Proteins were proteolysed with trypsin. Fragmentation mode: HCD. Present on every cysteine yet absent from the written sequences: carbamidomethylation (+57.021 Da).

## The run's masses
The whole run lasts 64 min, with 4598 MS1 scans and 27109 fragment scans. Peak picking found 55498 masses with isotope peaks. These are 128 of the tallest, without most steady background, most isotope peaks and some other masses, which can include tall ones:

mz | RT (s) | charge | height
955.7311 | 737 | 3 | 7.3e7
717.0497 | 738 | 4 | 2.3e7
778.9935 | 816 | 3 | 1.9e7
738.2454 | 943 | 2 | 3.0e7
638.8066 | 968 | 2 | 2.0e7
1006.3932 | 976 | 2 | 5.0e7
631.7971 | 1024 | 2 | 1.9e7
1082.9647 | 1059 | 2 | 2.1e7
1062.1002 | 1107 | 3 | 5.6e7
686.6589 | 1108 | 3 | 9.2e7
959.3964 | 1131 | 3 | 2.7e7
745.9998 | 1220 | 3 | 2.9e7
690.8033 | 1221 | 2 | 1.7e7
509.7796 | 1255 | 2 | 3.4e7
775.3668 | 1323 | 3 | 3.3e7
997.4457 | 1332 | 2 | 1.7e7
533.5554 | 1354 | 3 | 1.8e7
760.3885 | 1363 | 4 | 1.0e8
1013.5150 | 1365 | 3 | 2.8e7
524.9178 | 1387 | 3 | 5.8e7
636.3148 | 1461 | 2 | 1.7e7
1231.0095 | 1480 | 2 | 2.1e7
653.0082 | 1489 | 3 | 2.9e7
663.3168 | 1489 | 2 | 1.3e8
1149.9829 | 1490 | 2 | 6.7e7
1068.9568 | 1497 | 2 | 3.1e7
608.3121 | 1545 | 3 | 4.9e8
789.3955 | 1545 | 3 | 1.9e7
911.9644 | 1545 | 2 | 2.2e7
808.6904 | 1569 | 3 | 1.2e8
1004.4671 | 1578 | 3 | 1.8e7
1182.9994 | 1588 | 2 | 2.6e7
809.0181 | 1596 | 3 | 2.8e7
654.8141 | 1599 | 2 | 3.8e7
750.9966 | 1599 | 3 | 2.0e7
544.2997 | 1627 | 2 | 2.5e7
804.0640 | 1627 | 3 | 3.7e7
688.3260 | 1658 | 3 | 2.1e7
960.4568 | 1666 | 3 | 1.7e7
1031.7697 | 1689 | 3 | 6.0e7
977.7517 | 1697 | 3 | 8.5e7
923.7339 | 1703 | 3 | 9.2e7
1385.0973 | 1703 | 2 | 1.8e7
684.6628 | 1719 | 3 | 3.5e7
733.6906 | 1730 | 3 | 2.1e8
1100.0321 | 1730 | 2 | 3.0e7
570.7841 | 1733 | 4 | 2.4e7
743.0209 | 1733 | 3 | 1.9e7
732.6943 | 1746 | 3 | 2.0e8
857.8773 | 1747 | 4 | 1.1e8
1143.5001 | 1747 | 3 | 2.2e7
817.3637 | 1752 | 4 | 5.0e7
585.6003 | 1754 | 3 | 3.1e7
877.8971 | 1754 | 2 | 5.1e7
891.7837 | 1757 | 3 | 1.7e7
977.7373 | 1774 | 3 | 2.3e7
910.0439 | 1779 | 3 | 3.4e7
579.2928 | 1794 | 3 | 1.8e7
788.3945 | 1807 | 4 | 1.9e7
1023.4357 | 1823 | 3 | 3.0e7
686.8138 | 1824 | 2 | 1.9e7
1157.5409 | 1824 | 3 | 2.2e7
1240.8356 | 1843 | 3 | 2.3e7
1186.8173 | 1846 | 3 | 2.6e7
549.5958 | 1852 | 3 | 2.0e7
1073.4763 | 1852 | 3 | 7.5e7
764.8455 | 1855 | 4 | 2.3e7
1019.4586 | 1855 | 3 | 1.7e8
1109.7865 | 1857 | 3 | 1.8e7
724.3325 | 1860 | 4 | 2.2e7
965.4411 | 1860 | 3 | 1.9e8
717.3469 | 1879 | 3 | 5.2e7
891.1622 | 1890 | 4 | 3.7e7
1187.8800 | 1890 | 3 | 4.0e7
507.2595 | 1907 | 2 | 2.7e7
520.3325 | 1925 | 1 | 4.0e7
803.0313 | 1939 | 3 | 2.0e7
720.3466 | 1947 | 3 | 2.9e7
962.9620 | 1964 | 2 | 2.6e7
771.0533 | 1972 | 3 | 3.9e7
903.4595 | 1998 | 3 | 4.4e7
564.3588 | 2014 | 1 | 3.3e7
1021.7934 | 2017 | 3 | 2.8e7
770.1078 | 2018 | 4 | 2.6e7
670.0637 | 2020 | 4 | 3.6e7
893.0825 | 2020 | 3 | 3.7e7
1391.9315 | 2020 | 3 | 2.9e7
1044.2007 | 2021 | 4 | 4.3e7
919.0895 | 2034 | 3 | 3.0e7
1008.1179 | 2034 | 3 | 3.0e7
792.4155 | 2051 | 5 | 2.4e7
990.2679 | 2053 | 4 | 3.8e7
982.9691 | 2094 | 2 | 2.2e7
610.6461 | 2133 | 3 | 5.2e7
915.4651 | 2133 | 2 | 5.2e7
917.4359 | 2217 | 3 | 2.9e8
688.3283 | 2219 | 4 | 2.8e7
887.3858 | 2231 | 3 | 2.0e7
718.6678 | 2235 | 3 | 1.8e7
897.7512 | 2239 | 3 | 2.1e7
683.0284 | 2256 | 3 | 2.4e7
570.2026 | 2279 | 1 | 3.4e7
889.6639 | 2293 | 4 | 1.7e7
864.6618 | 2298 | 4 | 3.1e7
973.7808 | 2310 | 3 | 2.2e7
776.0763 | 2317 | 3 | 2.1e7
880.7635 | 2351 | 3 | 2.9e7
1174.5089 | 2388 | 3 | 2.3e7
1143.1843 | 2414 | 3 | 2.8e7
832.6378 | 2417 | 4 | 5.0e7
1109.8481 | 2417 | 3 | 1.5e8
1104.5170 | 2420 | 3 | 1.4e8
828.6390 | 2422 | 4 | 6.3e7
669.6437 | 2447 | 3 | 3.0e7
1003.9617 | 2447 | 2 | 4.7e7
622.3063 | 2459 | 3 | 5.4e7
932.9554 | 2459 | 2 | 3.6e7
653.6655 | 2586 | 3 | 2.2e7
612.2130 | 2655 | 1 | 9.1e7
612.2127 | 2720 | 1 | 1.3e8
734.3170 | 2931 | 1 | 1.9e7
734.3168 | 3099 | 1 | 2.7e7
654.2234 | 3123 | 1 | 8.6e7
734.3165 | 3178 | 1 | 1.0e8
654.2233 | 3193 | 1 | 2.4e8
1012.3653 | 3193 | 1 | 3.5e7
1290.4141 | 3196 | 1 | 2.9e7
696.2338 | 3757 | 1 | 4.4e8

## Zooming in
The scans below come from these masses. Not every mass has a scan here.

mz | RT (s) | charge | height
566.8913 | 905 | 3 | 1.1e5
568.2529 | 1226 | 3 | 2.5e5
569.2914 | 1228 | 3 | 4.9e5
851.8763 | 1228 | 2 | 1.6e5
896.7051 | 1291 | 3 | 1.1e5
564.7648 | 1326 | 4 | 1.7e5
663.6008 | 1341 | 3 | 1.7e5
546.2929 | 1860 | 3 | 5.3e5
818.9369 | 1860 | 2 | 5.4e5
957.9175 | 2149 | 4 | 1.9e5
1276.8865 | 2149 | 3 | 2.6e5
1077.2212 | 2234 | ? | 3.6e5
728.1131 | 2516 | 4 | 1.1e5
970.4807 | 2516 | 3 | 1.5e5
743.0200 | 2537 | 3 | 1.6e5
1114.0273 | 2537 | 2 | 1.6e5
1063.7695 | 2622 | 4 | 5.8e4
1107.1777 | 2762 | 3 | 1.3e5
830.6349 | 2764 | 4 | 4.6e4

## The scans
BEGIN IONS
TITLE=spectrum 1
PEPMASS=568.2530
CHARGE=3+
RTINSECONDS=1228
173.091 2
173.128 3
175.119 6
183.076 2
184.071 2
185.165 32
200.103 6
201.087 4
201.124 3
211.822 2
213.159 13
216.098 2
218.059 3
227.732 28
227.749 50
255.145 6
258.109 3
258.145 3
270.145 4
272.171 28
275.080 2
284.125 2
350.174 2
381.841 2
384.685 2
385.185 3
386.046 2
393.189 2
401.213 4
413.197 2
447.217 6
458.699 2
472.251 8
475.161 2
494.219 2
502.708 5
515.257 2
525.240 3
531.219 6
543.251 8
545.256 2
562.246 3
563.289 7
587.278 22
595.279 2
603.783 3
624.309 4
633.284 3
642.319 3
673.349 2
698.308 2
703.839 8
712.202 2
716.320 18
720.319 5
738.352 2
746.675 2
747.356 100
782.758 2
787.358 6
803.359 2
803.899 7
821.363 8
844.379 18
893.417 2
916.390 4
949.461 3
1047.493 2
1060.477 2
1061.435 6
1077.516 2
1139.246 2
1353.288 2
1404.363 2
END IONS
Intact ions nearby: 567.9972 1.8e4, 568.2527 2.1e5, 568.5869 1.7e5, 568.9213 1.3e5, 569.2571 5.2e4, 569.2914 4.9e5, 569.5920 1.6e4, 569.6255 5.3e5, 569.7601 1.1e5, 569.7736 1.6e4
First choice: AQQNTVGCGAEDAEPR - secure, 99%
Fragment ions:
  175.119 y_1
  272.171 y_2
  401.213 y_3
  472.251 y_4
  587.278 y_5
  716.320 y_6
  787.358 y_7
  844.379 y_8
  502.708 y_9^2
  1061.435 y_10
  531.219 y_10^2
  200.103 b_2
  543.251 b_5
  642.319 b_6
  916.390 b_9
  255.145 y_2-NH3
  698.308 y_6-H2O
  183.076 b_2-NH3
  525.240 b_5-H2O
  624.309 b_6-H2O
  515.257 a_5
  562.246 precursor-H2O^3
  258.109 int GAE
  258.145 int TVG
  275.080 int GCG

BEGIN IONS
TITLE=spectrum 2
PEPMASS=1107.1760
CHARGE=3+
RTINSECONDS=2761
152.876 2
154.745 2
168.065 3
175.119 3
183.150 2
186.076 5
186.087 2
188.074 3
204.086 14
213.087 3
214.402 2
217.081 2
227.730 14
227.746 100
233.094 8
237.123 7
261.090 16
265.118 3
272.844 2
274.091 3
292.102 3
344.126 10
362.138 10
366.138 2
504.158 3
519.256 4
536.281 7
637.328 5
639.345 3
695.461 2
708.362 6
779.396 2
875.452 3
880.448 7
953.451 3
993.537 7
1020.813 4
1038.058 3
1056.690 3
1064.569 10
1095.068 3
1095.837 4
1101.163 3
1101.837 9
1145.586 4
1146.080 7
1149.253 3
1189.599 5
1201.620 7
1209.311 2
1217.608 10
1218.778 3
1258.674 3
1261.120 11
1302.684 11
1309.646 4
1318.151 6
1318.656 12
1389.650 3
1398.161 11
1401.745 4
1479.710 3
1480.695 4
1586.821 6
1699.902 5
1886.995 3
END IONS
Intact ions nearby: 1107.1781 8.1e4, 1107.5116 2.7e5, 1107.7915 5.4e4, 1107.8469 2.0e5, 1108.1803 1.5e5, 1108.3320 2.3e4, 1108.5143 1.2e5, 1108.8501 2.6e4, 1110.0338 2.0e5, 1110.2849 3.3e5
First choice: METYCNSGSTDTSSVINAVTHALTAATPYTR - secure, 99%
Fragment ions:
  175.119 y_1
  536.281 y_4
  637.328 y_5
  708.362 y_6
  779.396 y_7
  880.448 y_8
  993.537 y_9
  1064.569 y_10
  1201.620 y_11
  1302.684 y_12
  1401.745 y_13
  1586.821 y_15
  1699.902 y_16
  1095.068 y_21^2
  1145.586 y_22^2
  1217.608 y_24^2
  1261.120 y_25^2
  1318.151 y_26^2
  1398.161 y_27^2
  1479.710 y_28^2
  261.090 b_2
  362.138 b_3
  519.256 y_4-NH3
  1309.646 y_26-NH3^2
  1389.650 y_27-NH3^2
  344.126 b_3-H2O
  233.094 a_2
  1101.163 precursor-H2O^3
  186.087 int NA
  217.081 int TD
  237.123 int TY-CO
  265.118 int TY
  1146.080 y_22^2 M+1
  1318.656 y_26^2 M+1

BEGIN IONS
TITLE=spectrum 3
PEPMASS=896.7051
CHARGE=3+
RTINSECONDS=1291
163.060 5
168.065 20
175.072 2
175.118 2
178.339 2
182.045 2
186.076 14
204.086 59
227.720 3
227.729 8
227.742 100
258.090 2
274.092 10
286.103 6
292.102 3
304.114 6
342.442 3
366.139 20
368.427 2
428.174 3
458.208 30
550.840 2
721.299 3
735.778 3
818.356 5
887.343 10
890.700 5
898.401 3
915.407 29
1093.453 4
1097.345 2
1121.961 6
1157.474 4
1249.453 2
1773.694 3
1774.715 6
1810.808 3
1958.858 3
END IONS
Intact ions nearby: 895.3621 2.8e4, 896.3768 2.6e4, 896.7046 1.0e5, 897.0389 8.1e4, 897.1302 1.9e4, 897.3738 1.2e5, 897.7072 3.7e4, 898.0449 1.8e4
First choice: SDTAAGGECAGHDSLSQEPPGCSNQR - probable, 90%
Fragment ions:
  175.118 y_1
  721.299 y_6
  818.356 y_7
  915.407 y_8
  458.208 y_8^2
  1093.453 y_20^2
  1121.961 y_21^2
  1157.474 y_22^2
  304.114 b_3
  1773.694 b_18
  887.343 b_18^2
  286.103 b_3-H2O
  428.174 b_5-H2O
  175.072 a_2
  890.700 precursor-H2O^3

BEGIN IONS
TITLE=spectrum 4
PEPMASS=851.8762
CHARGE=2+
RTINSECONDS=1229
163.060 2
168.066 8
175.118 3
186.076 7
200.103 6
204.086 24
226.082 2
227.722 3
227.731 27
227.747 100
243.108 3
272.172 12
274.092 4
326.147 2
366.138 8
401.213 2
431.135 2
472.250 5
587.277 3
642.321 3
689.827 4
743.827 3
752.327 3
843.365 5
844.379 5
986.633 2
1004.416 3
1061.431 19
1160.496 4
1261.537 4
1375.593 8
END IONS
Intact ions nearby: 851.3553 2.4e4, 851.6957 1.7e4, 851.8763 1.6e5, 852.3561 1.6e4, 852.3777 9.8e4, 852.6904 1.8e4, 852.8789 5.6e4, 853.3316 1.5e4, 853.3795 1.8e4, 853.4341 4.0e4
Same neutral mass as scan 1, at another charge and at about the same time. The peaks in common include scan 1's b_6, y_1, y_2, y_3, y_4, y_5, y_8 and y_10.
First choice: AQQNTVGCGAEDAEPR - secure, 99%
Fragment ions:
  175.118 y_1
  272.172 y_2
  401.213 y_3
  472.250 y_4
  587.277 y_5
  844.379 y_8
  1004.416 y_9
  1061.431 y_10
  1160.496 y_11
  1261.537 y_12
  1375.593 y_13
  752.327 y_14^2
  200.103 b_2
  642.321 b_6
  843.365 precursor-NH3^2

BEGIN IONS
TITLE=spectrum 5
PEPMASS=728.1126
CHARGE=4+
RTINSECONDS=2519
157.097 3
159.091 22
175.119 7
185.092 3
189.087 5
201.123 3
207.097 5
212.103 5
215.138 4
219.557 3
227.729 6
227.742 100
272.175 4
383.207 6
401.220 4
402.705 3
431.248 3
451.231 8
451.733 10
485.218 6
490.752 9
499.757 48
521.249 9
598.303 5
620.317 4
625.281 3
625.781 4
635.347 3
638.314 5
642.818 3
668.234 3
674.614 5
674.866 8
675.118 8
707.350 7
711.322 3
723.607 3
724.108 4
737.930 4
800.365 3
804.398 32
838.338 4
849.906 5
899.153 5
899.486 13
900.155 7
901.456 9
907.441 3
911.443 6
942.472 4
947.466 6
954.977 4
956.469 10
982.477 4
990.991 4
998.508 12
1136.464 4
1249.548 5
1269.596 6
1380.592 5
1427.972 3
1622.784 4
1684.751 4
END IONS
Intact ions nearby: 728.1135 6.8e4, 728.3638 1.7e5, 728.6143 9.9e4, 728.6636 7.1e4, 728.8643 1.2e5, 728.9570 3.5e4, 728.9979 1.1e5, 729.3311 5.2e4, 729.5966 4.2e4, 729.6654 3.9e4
First choice: ITWLEGTEASLSCVAHGVPPPSVSCVR - probable, 90%
Fragment ions:
  175.119 y_1
  521.249 y_4
  620.317 y_5
  707.350 y_6
  804.398 y_7
  402.705 y_7^2
  901.456 y_8
  451.231 y_8^2
  998.508 y_9
  499.757 y_9^2
  954.977 y_18^2
  215.138 b_2
  401.220 b_3
  956.469 b_18^2
  490.752 y_9-H2O^2
  383.207 b_3-H2O
  947.466 b_18-H2O^2
  723.607 precursor-H2O^4
  157.097 int GV
  185.092 int PS
  201.123 int SL
  159.091 imm W
  451.733 y_8^2 M+1

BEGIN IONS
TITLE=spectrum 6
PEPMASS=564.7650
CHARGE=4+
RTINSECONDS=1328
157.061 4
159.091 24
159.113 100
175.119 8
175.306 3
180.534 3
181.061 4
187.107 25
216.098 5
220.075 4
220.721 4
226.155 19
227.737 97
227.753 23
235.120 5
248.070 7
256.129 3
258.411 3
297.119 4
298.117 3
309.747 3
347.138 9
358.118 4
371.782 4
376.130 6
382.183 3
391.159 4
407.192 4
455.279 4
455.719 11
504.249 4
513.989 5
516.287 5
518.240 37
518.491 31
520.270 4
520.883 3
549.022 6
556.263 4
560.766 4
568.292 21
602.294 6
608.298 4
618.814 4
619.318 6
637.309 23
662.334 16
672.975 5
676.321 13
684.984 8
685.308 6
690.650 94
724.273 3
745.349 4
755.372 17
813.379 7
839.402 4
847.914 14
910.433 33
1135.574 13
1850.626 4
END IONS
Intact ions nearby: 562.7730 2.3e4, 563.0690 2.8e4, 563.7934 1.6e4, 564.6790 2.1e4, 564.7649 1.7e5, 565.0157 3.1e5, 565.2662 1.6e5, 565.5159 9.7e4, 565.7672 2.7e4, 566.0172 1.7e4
First choice: SVCSQGQWSTPKPHCQVNR - secure, 99%
Fragment ions:
  175.119 y_1
  516.287 y_4
  676.321 y_5
  813.379 y_6
  407.192 y_6^2
  910.433 y_7
  455.719 y_7^2
  1135.574 y_9
  568.292 y_9^2
  618.814 y_10^2
  662.334 y_11^2
  755.372 y_12^2
  847.914 y_14^2
  608.298 y_15^3
  637.309 y_16^3
  690.650 y_17^3
  518.240 y_17^4
  187.107 b_2
  347.138 b_3
  839.402 y_14-NH3^2
  159.113 a_2
  216.098 int SQ
  220.075 int CS-CO
  226.155 int PK
  235.120 int PH
  248.070 int CS
  358.118 int CSQ-H2O
  376.130 int CSQ
  159.091 imm W
  518.491 y_17^4 M+1
  619.318 y_10^2 M+1

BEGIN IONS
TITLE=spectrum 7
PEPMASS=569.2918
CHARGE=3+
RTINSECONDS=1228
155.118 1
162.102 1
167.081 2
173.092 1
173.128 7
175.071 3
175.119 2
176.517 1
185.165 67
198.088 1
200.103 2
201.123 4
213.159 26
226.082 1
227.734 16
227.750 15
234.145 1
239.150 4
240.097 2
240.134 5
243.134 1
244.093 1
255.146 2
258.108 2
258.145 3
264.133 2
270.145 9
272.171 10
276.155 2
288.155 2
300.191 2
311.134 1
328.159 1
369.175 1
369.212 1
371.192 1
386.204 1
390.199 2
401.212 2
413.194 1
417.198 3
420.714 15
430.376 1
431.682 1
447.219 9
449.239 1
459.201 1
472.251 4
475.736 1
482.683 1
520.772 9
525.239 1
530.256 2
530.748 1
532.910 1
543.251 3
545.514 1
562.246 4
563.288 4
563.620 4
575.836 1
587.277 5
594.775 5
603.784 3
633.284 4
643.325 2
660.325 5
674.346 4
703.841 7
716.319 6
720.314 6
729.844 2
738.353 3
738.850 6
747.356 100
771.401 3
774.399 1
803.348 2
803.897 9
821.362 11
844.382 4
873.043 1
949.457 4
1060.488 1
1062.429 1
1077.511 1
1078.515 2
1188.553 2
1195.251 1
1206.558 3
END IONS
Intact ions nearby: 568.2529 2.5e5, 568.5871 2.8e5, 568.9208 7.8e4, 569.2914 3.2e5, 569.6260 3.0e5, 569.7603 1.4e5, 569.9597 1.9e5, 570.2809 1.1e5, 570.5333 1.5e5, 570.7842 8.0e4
First choice: VISSIEQKTSADGNEK - secure, 99%
Fragment ions:
  276.155 y_2
  390.199 y_3
  447.219 y_4
  562.246 y_5
  633.284 y_6
  720.314 y_7
  821.362 y_8
  949.457 y_9
  1077.511 y_10
  1206.558 y_11
  603.784 y_11^2
  660.325 y_12^2
  703.841 y_13^2
  747.356 y_14^2
  803.897 y_15^2
  213.159 b_2
  300.191 b_3
  258.145 y_2-H2O
  803.348 y_8-H2O
  1060.488 y_10-NH3
  530.256 y_10-H2O^2
  530.748 y_10-NH3^2
  1188.553 y_11-H2O
  594.775 y_11-H2O^2
  738.353 y_14-H2O^2
  738.850 y_14-NH3^2
  369.212 b_4-H2O
  185.165 a_2
  563.288 precursor-H2O^3
  563.620 precursor-NH3^3
  173.128 int IS-CO
  175.071 int SS
  201.123 int IS
  226.082 int NE-H2O
  240.097 int EQ-H2O
  243.134 int IE
  244.093 int NE
  258.108 int EQ
  270.145 int ISS-H2O
  288.155 int ISS
  371.192 int IEQ
  386.204 int EQK
  417.198 int SSIE
Looks chimeric with: AQQNTVGCGAEDAEPR [z=3] - y_1 175.119, b_2 200.103, y_2 272.171, b_3 328.159, y_3 401.212, y_4 472.251, b_5 543.251, y_5 587.277, y_6 716.319, y_8 844.382

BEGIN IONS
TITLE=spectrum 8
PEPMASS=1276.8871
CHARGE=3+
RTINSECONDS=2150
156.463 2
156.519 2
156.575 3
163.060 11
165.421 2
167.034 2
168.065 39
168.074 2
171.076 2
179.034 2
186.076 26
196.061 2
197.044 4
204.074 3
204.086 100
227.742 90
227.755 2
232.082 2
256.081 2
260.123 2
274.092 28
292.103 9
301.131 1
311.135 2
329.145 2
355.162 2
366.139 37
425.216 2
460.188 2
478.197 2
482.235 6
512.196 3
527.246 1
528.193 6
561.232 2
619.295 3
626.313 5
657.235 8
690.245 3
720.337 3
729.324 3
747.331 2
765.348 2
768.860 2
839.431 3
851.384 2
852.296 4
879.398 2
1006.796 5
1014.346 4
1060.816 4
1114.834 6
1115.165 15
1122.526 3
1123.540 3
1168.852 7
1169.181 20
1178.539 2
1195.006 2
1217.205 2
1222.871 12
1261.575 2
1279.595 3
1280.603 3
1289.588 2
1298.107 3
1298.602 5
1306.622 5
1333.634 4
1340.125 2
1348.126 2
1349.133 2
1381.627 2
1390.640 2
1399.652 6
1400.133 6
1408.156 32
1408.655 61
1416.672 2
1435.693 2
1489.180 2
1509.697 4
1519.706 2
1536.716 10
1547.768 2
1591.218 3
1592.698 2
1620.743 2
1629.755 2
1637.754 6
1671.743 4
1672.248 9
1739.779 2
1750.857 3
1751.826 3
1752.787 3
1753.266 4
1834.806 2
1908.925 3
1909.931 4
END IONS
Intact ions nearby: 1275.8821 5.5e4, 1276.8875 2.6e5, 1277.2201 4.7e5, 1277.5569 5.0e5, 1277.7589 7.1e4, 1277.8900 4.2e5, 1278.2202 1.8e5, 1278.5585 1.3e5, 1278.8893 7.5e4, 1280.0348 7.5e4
First choice: TGTSMTSVNWLTPNGTLMTHGSYR plus an N-glycan near 1216 Da; its composition is open - probable, 90%
Fragment ions:
  425.216 y_3
  482.235 y_4
  619.295 y_5
  720.337 y_6
  851.384 y_7
  1122.526 y_10
  1333.634 y_12
  1547.768 y_14
  260.123 b_3
  478.197 b_5
  765.348 b_8
  879.398 b_9
  1178.539 b_11
  1279.595 b_12
  1416.672 y_13-H2O
  329.145 b_4-H2O
  460.188 b_5-H2O
  561.232 b_6-H2O
  747.331 b_8-H2O
  1261.575 b_12-H2O
  168.065 oxonium HexNAc-2H2O
  186.076 oxonium HexNAc-H2O
  204.086 oxonium HexNAc
  366.139 oxonium HexHexNAc
  528.193 oxonium Hex2HexNAc
  1006.796 Y2^3
  1060.816 Y3^3
  1114.834 Y4^3
  1168.852 Y5^3
  1306.622 Y0^2
  1408.156 Y1^2
  1509.697 Y2^2
  1671.743 Y4^2
  1752.787 Y5^2
  301.131 int NW
  1115.165 Y4^3 M+1
  1123.540 y_10 M+1
  1169.181 Y5^3 M+1
  1280.603 b_12 M+1
  1408.655 Y1^2 M+1
  1672.248 Y4^2 M+1

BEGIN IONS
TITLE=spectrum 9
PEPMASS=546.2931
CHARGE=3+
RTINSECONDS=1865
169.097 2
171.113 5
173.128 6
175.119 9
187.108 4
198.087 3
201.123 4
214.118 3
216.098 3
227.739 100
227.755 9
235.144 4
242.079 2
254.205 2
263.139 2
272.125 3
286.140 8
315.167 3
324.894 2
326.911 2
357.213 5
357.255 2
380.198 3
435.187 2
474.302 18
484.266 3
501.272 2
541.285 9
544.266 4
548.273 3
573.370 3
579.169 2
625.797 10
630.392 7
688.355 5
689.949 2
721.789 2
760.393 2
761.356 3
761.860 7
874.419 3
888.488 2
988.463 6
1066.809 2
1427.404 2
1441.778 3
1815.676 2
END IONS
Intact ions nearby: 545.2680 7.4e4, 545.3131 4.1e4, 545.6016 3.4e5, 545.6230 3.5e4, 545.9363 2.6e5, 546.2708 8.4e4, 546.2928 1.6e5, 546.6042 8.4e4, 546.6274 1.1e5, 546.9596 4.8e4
First choice: VTVNTAYGSNGVSVLR - probable, 90%
Fragment ions:
  175.119 y_1
  474.302 y_4
  573.370 y_5
  630.392 y_6
  888.488 y_9
  201.123 b_2
  760.393 y_15-H2O^2
  173.128 a_2
Looks chimeric with: LGDVYVNDAFGTAHR [z=3] - b_2 171.113, b_3 286.140, y_5 541.285, b_5 548.273, y_6 688.355, y_8 874.419, y_9 988.463

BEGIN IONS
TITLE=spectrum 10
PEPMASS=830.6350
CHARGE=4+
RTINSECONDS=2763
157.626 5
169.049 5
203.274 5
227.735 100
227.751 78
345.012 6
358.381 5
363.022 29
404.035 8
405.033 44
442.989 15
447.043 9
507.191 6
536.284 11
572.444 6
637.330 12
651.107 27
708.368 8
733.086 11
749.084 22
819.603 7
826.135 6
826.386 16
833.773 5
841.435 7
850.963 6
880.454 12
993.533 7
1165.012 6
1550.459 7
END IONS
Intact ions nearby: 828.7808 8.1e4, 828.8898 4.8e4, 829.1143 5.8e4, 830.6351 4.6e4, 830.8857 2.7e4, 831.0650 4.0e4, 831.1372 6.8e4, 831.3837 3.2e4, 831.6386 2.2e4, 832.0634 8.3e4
The same neutral mass as scan 2, in a different charge state and at about the same time. Shared peaks include that scan's y_4, y_5, y_6, y_8 and y_9.
First choice: METYCNSGSTDTSSVINAVTHALTAATPYTR - uncertain, 60%
Fragment ions:
  536.284 y_4
  637.330 y_5
  708.368 y_6
  880.454 y_8
  993.533 y_9
  507.191 b_4-H2O
  826.135 precursor-H2O^4
  826.386 precursor-NH3^4

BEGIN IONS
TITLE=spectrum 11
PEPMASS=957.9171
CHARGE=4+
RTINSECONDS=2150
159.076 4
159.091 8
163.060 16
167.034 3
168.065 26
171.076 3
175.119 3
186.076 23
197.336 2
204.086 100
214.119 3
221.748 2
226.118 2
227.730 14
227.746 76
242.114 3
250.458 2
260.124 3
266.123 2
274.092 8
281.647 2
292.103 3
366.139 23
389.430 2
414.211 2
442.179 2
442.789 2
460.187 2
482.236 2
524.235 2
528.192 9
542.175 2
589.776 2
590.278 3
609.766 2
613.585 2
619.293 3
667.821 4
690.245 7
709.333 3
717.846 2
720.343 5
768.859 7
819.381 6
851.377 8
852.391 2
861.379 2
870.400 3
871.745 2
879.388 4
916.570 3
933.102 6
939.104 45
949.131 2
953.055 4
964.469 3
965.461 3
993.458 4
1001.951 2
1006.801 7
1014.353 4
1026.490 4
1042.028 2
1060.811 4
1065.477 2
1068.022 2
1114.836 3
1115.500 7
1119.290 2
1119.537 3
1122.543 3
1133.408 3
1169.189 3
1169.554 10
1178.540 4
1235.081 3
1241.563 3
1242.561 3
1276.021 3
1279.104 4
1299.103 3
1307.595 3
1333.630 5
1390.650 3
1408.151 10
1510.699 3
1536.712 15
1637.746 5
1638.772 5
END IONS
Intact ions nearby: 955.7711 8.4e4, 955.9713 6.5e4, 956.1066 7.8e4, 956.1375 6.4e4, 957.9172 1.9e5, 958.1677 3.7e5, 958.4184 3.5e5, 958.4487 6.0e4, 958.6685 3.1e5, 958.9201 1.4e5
First choice: TGTSMTSVNWLTPNGTLMTHGSYR with an N-glycan of about 1216 Da, composition not settled - probable, 90%
Fragment ions:
  175.119 y_1
  482.236 y_4
  619.293 y_5
  720.343 y_6
  851.377 y_7
  964.469 y_8
  1122.543 y_10
  1333.630 y_12
  717.846 y_13^2
  1068.022 y_19^2
  159.076 b_2
  260.124 b_3
  879.388 b_9
  1065.477 b_10
  1178.540 b_11
  709.333 y_13-NH3^2
  965.461 y_17-NH3^2
  242.114 b_3-H2O
  460.187 b_5-H2O
  861.379 b_9-H2O
  168.065 oxonium HexNAc-2H2O
  186.076 oxonium HexNAc-H2O
  204.086 oxonium HexNAc
  366.139 oxonium HexHexNAc
  528.192 oxonium Hex2HexNAc
  939.104 Y1^3
  1006.801 Y2^3
  1060.811 Y3^3
  1114.836 Y4^3
  1408.151 Y1^2
  214.119 int VN
  414.211 int NWL
  159.091 imm W

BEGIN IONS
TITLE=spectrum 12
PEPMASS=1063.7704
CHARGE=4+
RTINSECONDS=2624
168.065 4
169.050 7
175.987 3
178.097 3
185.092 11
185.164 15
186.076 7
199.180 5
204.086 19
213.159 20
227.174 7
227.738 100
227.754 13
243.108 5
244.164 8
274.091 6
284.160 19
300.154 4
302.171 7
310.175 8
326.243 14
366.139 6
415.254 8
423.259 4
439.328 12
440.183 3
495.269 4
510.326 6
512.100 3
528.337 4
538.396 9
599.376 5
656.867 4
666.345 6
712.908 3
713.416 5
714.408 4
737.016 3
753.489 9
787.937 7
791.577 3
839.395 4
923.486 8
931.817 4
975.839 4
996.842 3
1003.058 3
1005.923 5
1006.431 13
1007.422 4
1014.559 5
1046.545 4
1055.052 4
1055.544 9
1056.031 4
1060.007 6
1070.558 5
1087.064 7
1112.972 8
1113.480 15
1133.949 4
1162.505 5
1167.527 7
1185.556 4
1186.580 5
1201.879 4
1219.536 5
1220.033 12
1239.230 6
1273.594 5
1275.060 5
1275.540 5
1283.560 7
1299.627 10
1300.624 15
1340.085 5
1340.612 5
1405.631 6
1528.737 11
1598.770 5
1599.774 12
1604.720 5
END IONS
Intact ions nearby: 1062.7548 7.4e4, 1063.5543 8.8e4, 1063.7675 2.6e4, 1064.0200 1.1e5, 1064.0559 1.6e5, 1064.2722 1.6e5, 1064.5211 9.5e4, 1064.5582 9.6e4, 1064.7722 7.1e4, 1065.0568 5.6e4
First choice: VIILVNTPTQYSIMIQNVDVYDEGPYTCSVQTDNHPK - probable, 90%
Fragment ions:
  244.164 y_2
  495.269 y_4
  839.395 y_7
  1005.923 y_17^2
  1112.972 y_19^2
  1162.505 y_20^2
  1219.536 y_21^2
  1283.560 y_22^2
  1340.085 y_23^2
  1405.631 y_24^2
  213.159 b_2
  326.243 b_3
  439.328 b_4
  538.396 b_5
  753.489 b_7
  1167.527 y_10-H2O
  1275.060 y_22-NH3^2
  185.164 a_2
  300.154 int TPT
  1113.480 y_19^2 M+1
  1220.033 y_21^2 M+1
Looks chimeric with: TTVLLADINDFGTVNEIYK [z=2] - b_3 302.171, y_2 310.175, b_4 415.254, y_3 423.259, b_5 528.337, b_6 599.376, y_5 666.345, y_8 923.486, y_11 1299.627, y_14 1598.770

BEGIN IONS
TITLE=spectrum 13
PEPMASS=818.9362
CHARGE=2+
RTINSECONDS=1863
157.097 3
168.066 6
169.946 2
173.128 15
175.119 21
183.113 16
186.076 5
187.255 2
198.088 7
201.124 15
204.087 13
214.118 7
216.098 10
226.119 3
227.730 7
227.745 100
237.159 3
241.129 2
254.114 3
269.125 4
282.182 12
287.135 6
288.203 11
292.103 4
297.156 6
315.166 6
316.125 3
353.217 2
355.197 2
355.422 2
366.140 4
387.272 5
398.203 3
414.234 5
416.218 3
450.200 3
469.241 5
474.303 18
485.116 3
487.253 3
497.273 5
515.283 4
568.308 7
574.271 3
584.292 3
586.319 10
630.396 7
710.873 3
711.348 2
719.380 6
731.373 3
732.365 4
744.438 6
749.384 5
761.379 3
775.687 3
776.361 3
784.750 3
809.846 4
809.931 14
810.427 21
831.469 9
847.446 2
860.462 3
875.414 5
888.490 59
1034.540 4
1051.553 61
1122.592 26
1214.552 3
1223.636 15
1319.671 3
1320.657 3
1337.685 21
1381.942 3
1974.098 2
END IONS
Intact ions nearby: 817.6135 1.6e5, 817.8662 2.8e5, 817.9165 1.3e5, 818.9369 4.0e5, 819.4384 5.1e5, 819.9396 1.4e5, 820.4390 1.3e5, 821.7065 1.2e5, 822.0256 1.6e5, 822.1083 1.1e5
The same neutral mass as scan 9, at another charge and at about the same time. Shared peaks include that scan's b_2, y_1, y_4, y_6 and y_9.
First choice: VTVNTAYGSNGVSVLR - secure, 99%
Fragment ions:
  175.119 y_1
  288.203 y_2
  387.272 y_3
  474.303 y_4
  630.396 y_6
  744.438 y_7
  831.469 y_8
  888.490 y_9
  1051.553 y_10
  1122.592 y_11
  1223.636 y_12
  1337.685 y_13
  201.124 b_2
  414.234 b_4
  515.283 b_5
  586.319 b_6
  749.384 b_7
  1319.671 y_13-H2O
  1320.657 y_13-NH3
  183.113 b_2-H2O
  282.182 b_3-H2O
  497.273 b_5-H2O
  568.308 b_6-H2O
  731.373 b_7-H2O
  173.128 a_2
  809.931 precursor-H2O^2
  810.427 precursor-NH3^2
  157.097 int GV
  198.088 int NT-H2O
  214.118 int VN
  216.098 int NT
  269.125 int NTA-H2O
  287.135 int NTA
  297.156 int TVN-H2O
  315.166 int TVN
  316.125 int GSNG
  416.218 int TVNT
  450.200 int NTAY

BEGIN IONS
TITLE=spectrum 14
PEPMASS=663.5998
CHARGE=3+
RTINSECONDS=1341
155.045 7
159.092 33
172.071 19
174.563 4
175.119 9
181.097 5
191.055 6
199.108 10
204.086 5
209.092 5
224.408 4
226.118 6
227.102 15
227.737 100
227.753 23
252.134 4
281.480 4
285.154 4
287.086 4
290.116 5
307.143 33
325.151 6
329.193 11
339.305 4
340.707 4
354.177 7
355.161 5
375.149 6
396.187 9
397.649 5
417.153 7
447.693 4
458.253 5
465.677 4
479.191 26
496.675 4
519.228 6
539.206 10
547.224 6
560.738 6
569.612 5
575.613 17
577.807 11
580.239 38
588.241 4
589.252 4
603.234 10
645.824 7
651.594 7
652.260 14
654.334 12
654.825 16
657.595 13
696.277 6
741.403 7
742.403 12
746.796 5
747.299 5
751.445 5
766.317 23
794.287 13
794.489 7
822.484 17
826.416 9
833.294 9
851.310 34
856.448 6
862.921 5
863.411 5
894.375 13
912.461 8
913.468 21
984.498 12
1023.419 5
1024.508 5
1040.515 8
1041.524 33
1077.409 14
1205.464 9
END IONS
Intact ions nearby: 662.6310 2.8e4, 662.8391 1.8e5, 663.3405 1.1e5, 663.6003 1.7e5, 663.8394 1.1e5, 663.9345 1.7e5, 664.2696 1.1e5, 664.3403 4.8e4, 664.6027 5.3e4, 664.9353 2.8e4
First choice: EPNSHCSGPEQWTGDCK - secure, 99%
Fragment ions:
  307.143 y_2
  479.191 y_4
  580.239 y_5
  766.317 y_6
  894.375 y_7
  447.693 y_7^2
  1023.419 y_8
  560.738 y_9^2
  589.252 y_10^2
  227.102 b_2
  290.116 y_2-NH3
  375.149 y_6-NH3^2
  209.092 b_2-H2O
  547.224 b_5-H2O
  794.287 b_7-H2O
  397.649 b_7-H2O^2
  851.310 b_8-H2O
  1077.409 b_10-H2O
  539.206 b_10-H2O^2
  1205.464 b_11-H2O
  603.234 b_11-H2O^2
  696.277 b_12-H2O^2
  746.796 b_13-H2O^2
  199.108 a_2
  657.595 precursor-H2O^3
  355.161 int PEQ
  159.092 imm W
  747.299 b_13-H2O^2 M+1
Looks chimeric with: GNLGAGNGNLQGPR [z=2] - b_2 172.071, y_1 175.119, b_3 285.154, y_3 329.193, y_7 741.403, y_9 912.461, y_11 1040.515

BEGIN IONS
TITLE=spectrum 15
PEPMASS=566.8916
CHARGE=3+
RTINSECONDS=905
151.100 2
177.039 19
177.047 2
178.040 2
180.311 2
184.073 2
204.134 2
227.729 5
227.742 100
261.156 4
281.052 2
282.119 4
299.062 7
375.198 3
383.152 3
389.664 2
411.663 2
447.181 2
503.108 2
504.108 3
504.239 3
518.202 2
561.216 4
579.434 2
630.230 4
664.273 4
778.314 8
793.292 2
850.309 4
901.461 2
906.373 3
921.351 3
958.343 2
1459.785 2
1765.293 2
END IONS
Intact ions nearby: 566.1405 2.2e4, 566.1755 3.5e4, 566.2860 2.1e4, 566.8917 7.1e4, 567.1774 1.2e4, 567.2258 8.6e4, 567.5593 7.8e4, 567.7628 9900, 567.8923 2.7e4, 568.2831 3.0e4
First choice: SGHCTSYGANCENGGK - secure, 99%
Fragment ions:
  204.134 y_2
  261.156 y_3
  375.198 y_4
  504.239 y_5
  664.273 y_6
  778.314 y_7
  389.664 y_7^2
  906.373 y_9
  282.119 b_3
  630.230 b_6
  793.292 b_7
  850.309 b_8
  921.351 b_9
  518.202 b_10^2
  561.216 precursor-NH3^3

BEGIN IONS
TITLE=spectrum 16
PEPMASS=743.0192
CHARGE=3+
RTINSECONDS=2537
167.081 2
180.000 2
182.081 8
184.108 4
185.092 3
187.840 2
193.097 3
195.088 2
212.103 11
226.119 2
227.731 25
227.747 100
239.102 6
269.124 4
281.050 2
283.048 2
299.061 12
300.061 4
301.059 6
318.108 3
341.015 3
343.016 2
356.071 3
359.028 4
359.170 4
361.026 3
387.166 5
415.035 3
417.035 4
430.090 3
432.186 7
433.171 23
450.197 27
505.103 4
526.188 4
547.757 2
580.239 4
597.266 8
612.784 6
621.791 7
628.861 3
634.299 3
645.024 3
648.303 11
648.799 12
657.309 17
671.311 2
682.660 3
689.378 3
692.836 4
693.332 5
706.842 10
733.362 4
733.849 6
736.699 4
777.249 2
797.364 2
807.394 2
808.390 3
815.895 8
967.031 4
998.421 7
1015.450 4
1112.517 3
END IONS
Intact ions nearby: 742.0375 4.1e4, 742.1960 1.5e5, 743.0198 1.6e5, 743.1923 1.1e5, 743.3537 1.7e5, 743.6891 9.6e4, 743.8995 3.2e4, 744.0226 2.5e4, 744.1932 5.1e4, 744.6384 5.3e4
First choice: QTFIGHESDINAVAFFPNGY - probable, 90%
Fragment ions:
  182.081 y_1
  239.102 y_2
  450.197 y_4
  597.266 y_5
  1015.450 b_9
  621.791 b_11^2
  657.309 b_12^2
  706.842 b_13^2
  815.895 b_15^2
  432.186 y_4-H2O
  433.171 y_4-NH3
  580.239 y_5-NH3
  212.103 b_2-H2O
  359.170 b_3-H2O
  998.421 b_9-NH3
  612.784 b_11-H2O^2
  648.303 b_12-H2O^2
  648.799 b_12-NH3^2
  733.362 b_14-H2O^2
  733.849 b_14-NH3^2
  195.088 int GH
  269.124 int PNG

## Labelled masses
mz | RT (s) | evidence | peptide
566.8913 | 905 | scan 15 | SGHCTSYGANCENGGK
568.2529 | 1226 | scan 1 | AQQNTVGCGAEDAEPR
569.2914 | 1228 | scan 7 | VISSIEQKTSADGNEK
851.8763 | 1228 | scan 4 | AQQNTVGCGAEDAEPR
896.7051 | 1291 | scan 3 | SDTAAGGECAGHDSLSQEPPGCSNQR
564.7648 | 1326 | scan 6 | SVCSQGQWSTPKPHCQVNR
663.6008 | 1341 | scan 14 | EPNSHCSGPEQWTGDCK
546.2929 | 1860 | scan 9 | VTVNTAYGSNGVSVLR
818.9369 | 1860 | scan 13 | VTVNTAYGSNGVSVLR
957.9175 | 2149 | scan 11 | TGTSMTSVNWLTPNGTLMTHGSYR with an N-glycan of about 1216 Da, composition not settled
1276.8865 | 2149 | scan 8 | TGTSMTSVNWLTPNGTLMTHGSYR carrying about 1216 Da of N-glycan of unsettled composition
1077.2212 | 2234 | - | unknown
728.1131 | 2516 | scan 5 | ITWLEGTEASLSCVAHGVPPPSVSCVR
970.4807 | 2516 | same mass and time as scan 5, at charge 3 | ITWLEGTEASLSCVAHGVPPPSVSCVR
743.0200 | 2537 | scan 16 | QTFIGHESDINAVAFFPNGY
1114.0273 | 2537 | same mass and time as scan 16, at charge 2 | QTFIGHESDINAVAFFPNGY
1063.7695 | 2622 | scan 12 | VIILVNTPTQYSIMIQNVDVYDEGPYTCSVQTDNHPK
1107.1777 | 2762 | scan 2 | METYCNSGSTDTSSVINAVTHALTAATPYTR
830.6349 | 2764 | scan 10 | METYCNSGSTDTSSVINAVTHALTAATPYTR (uncertain)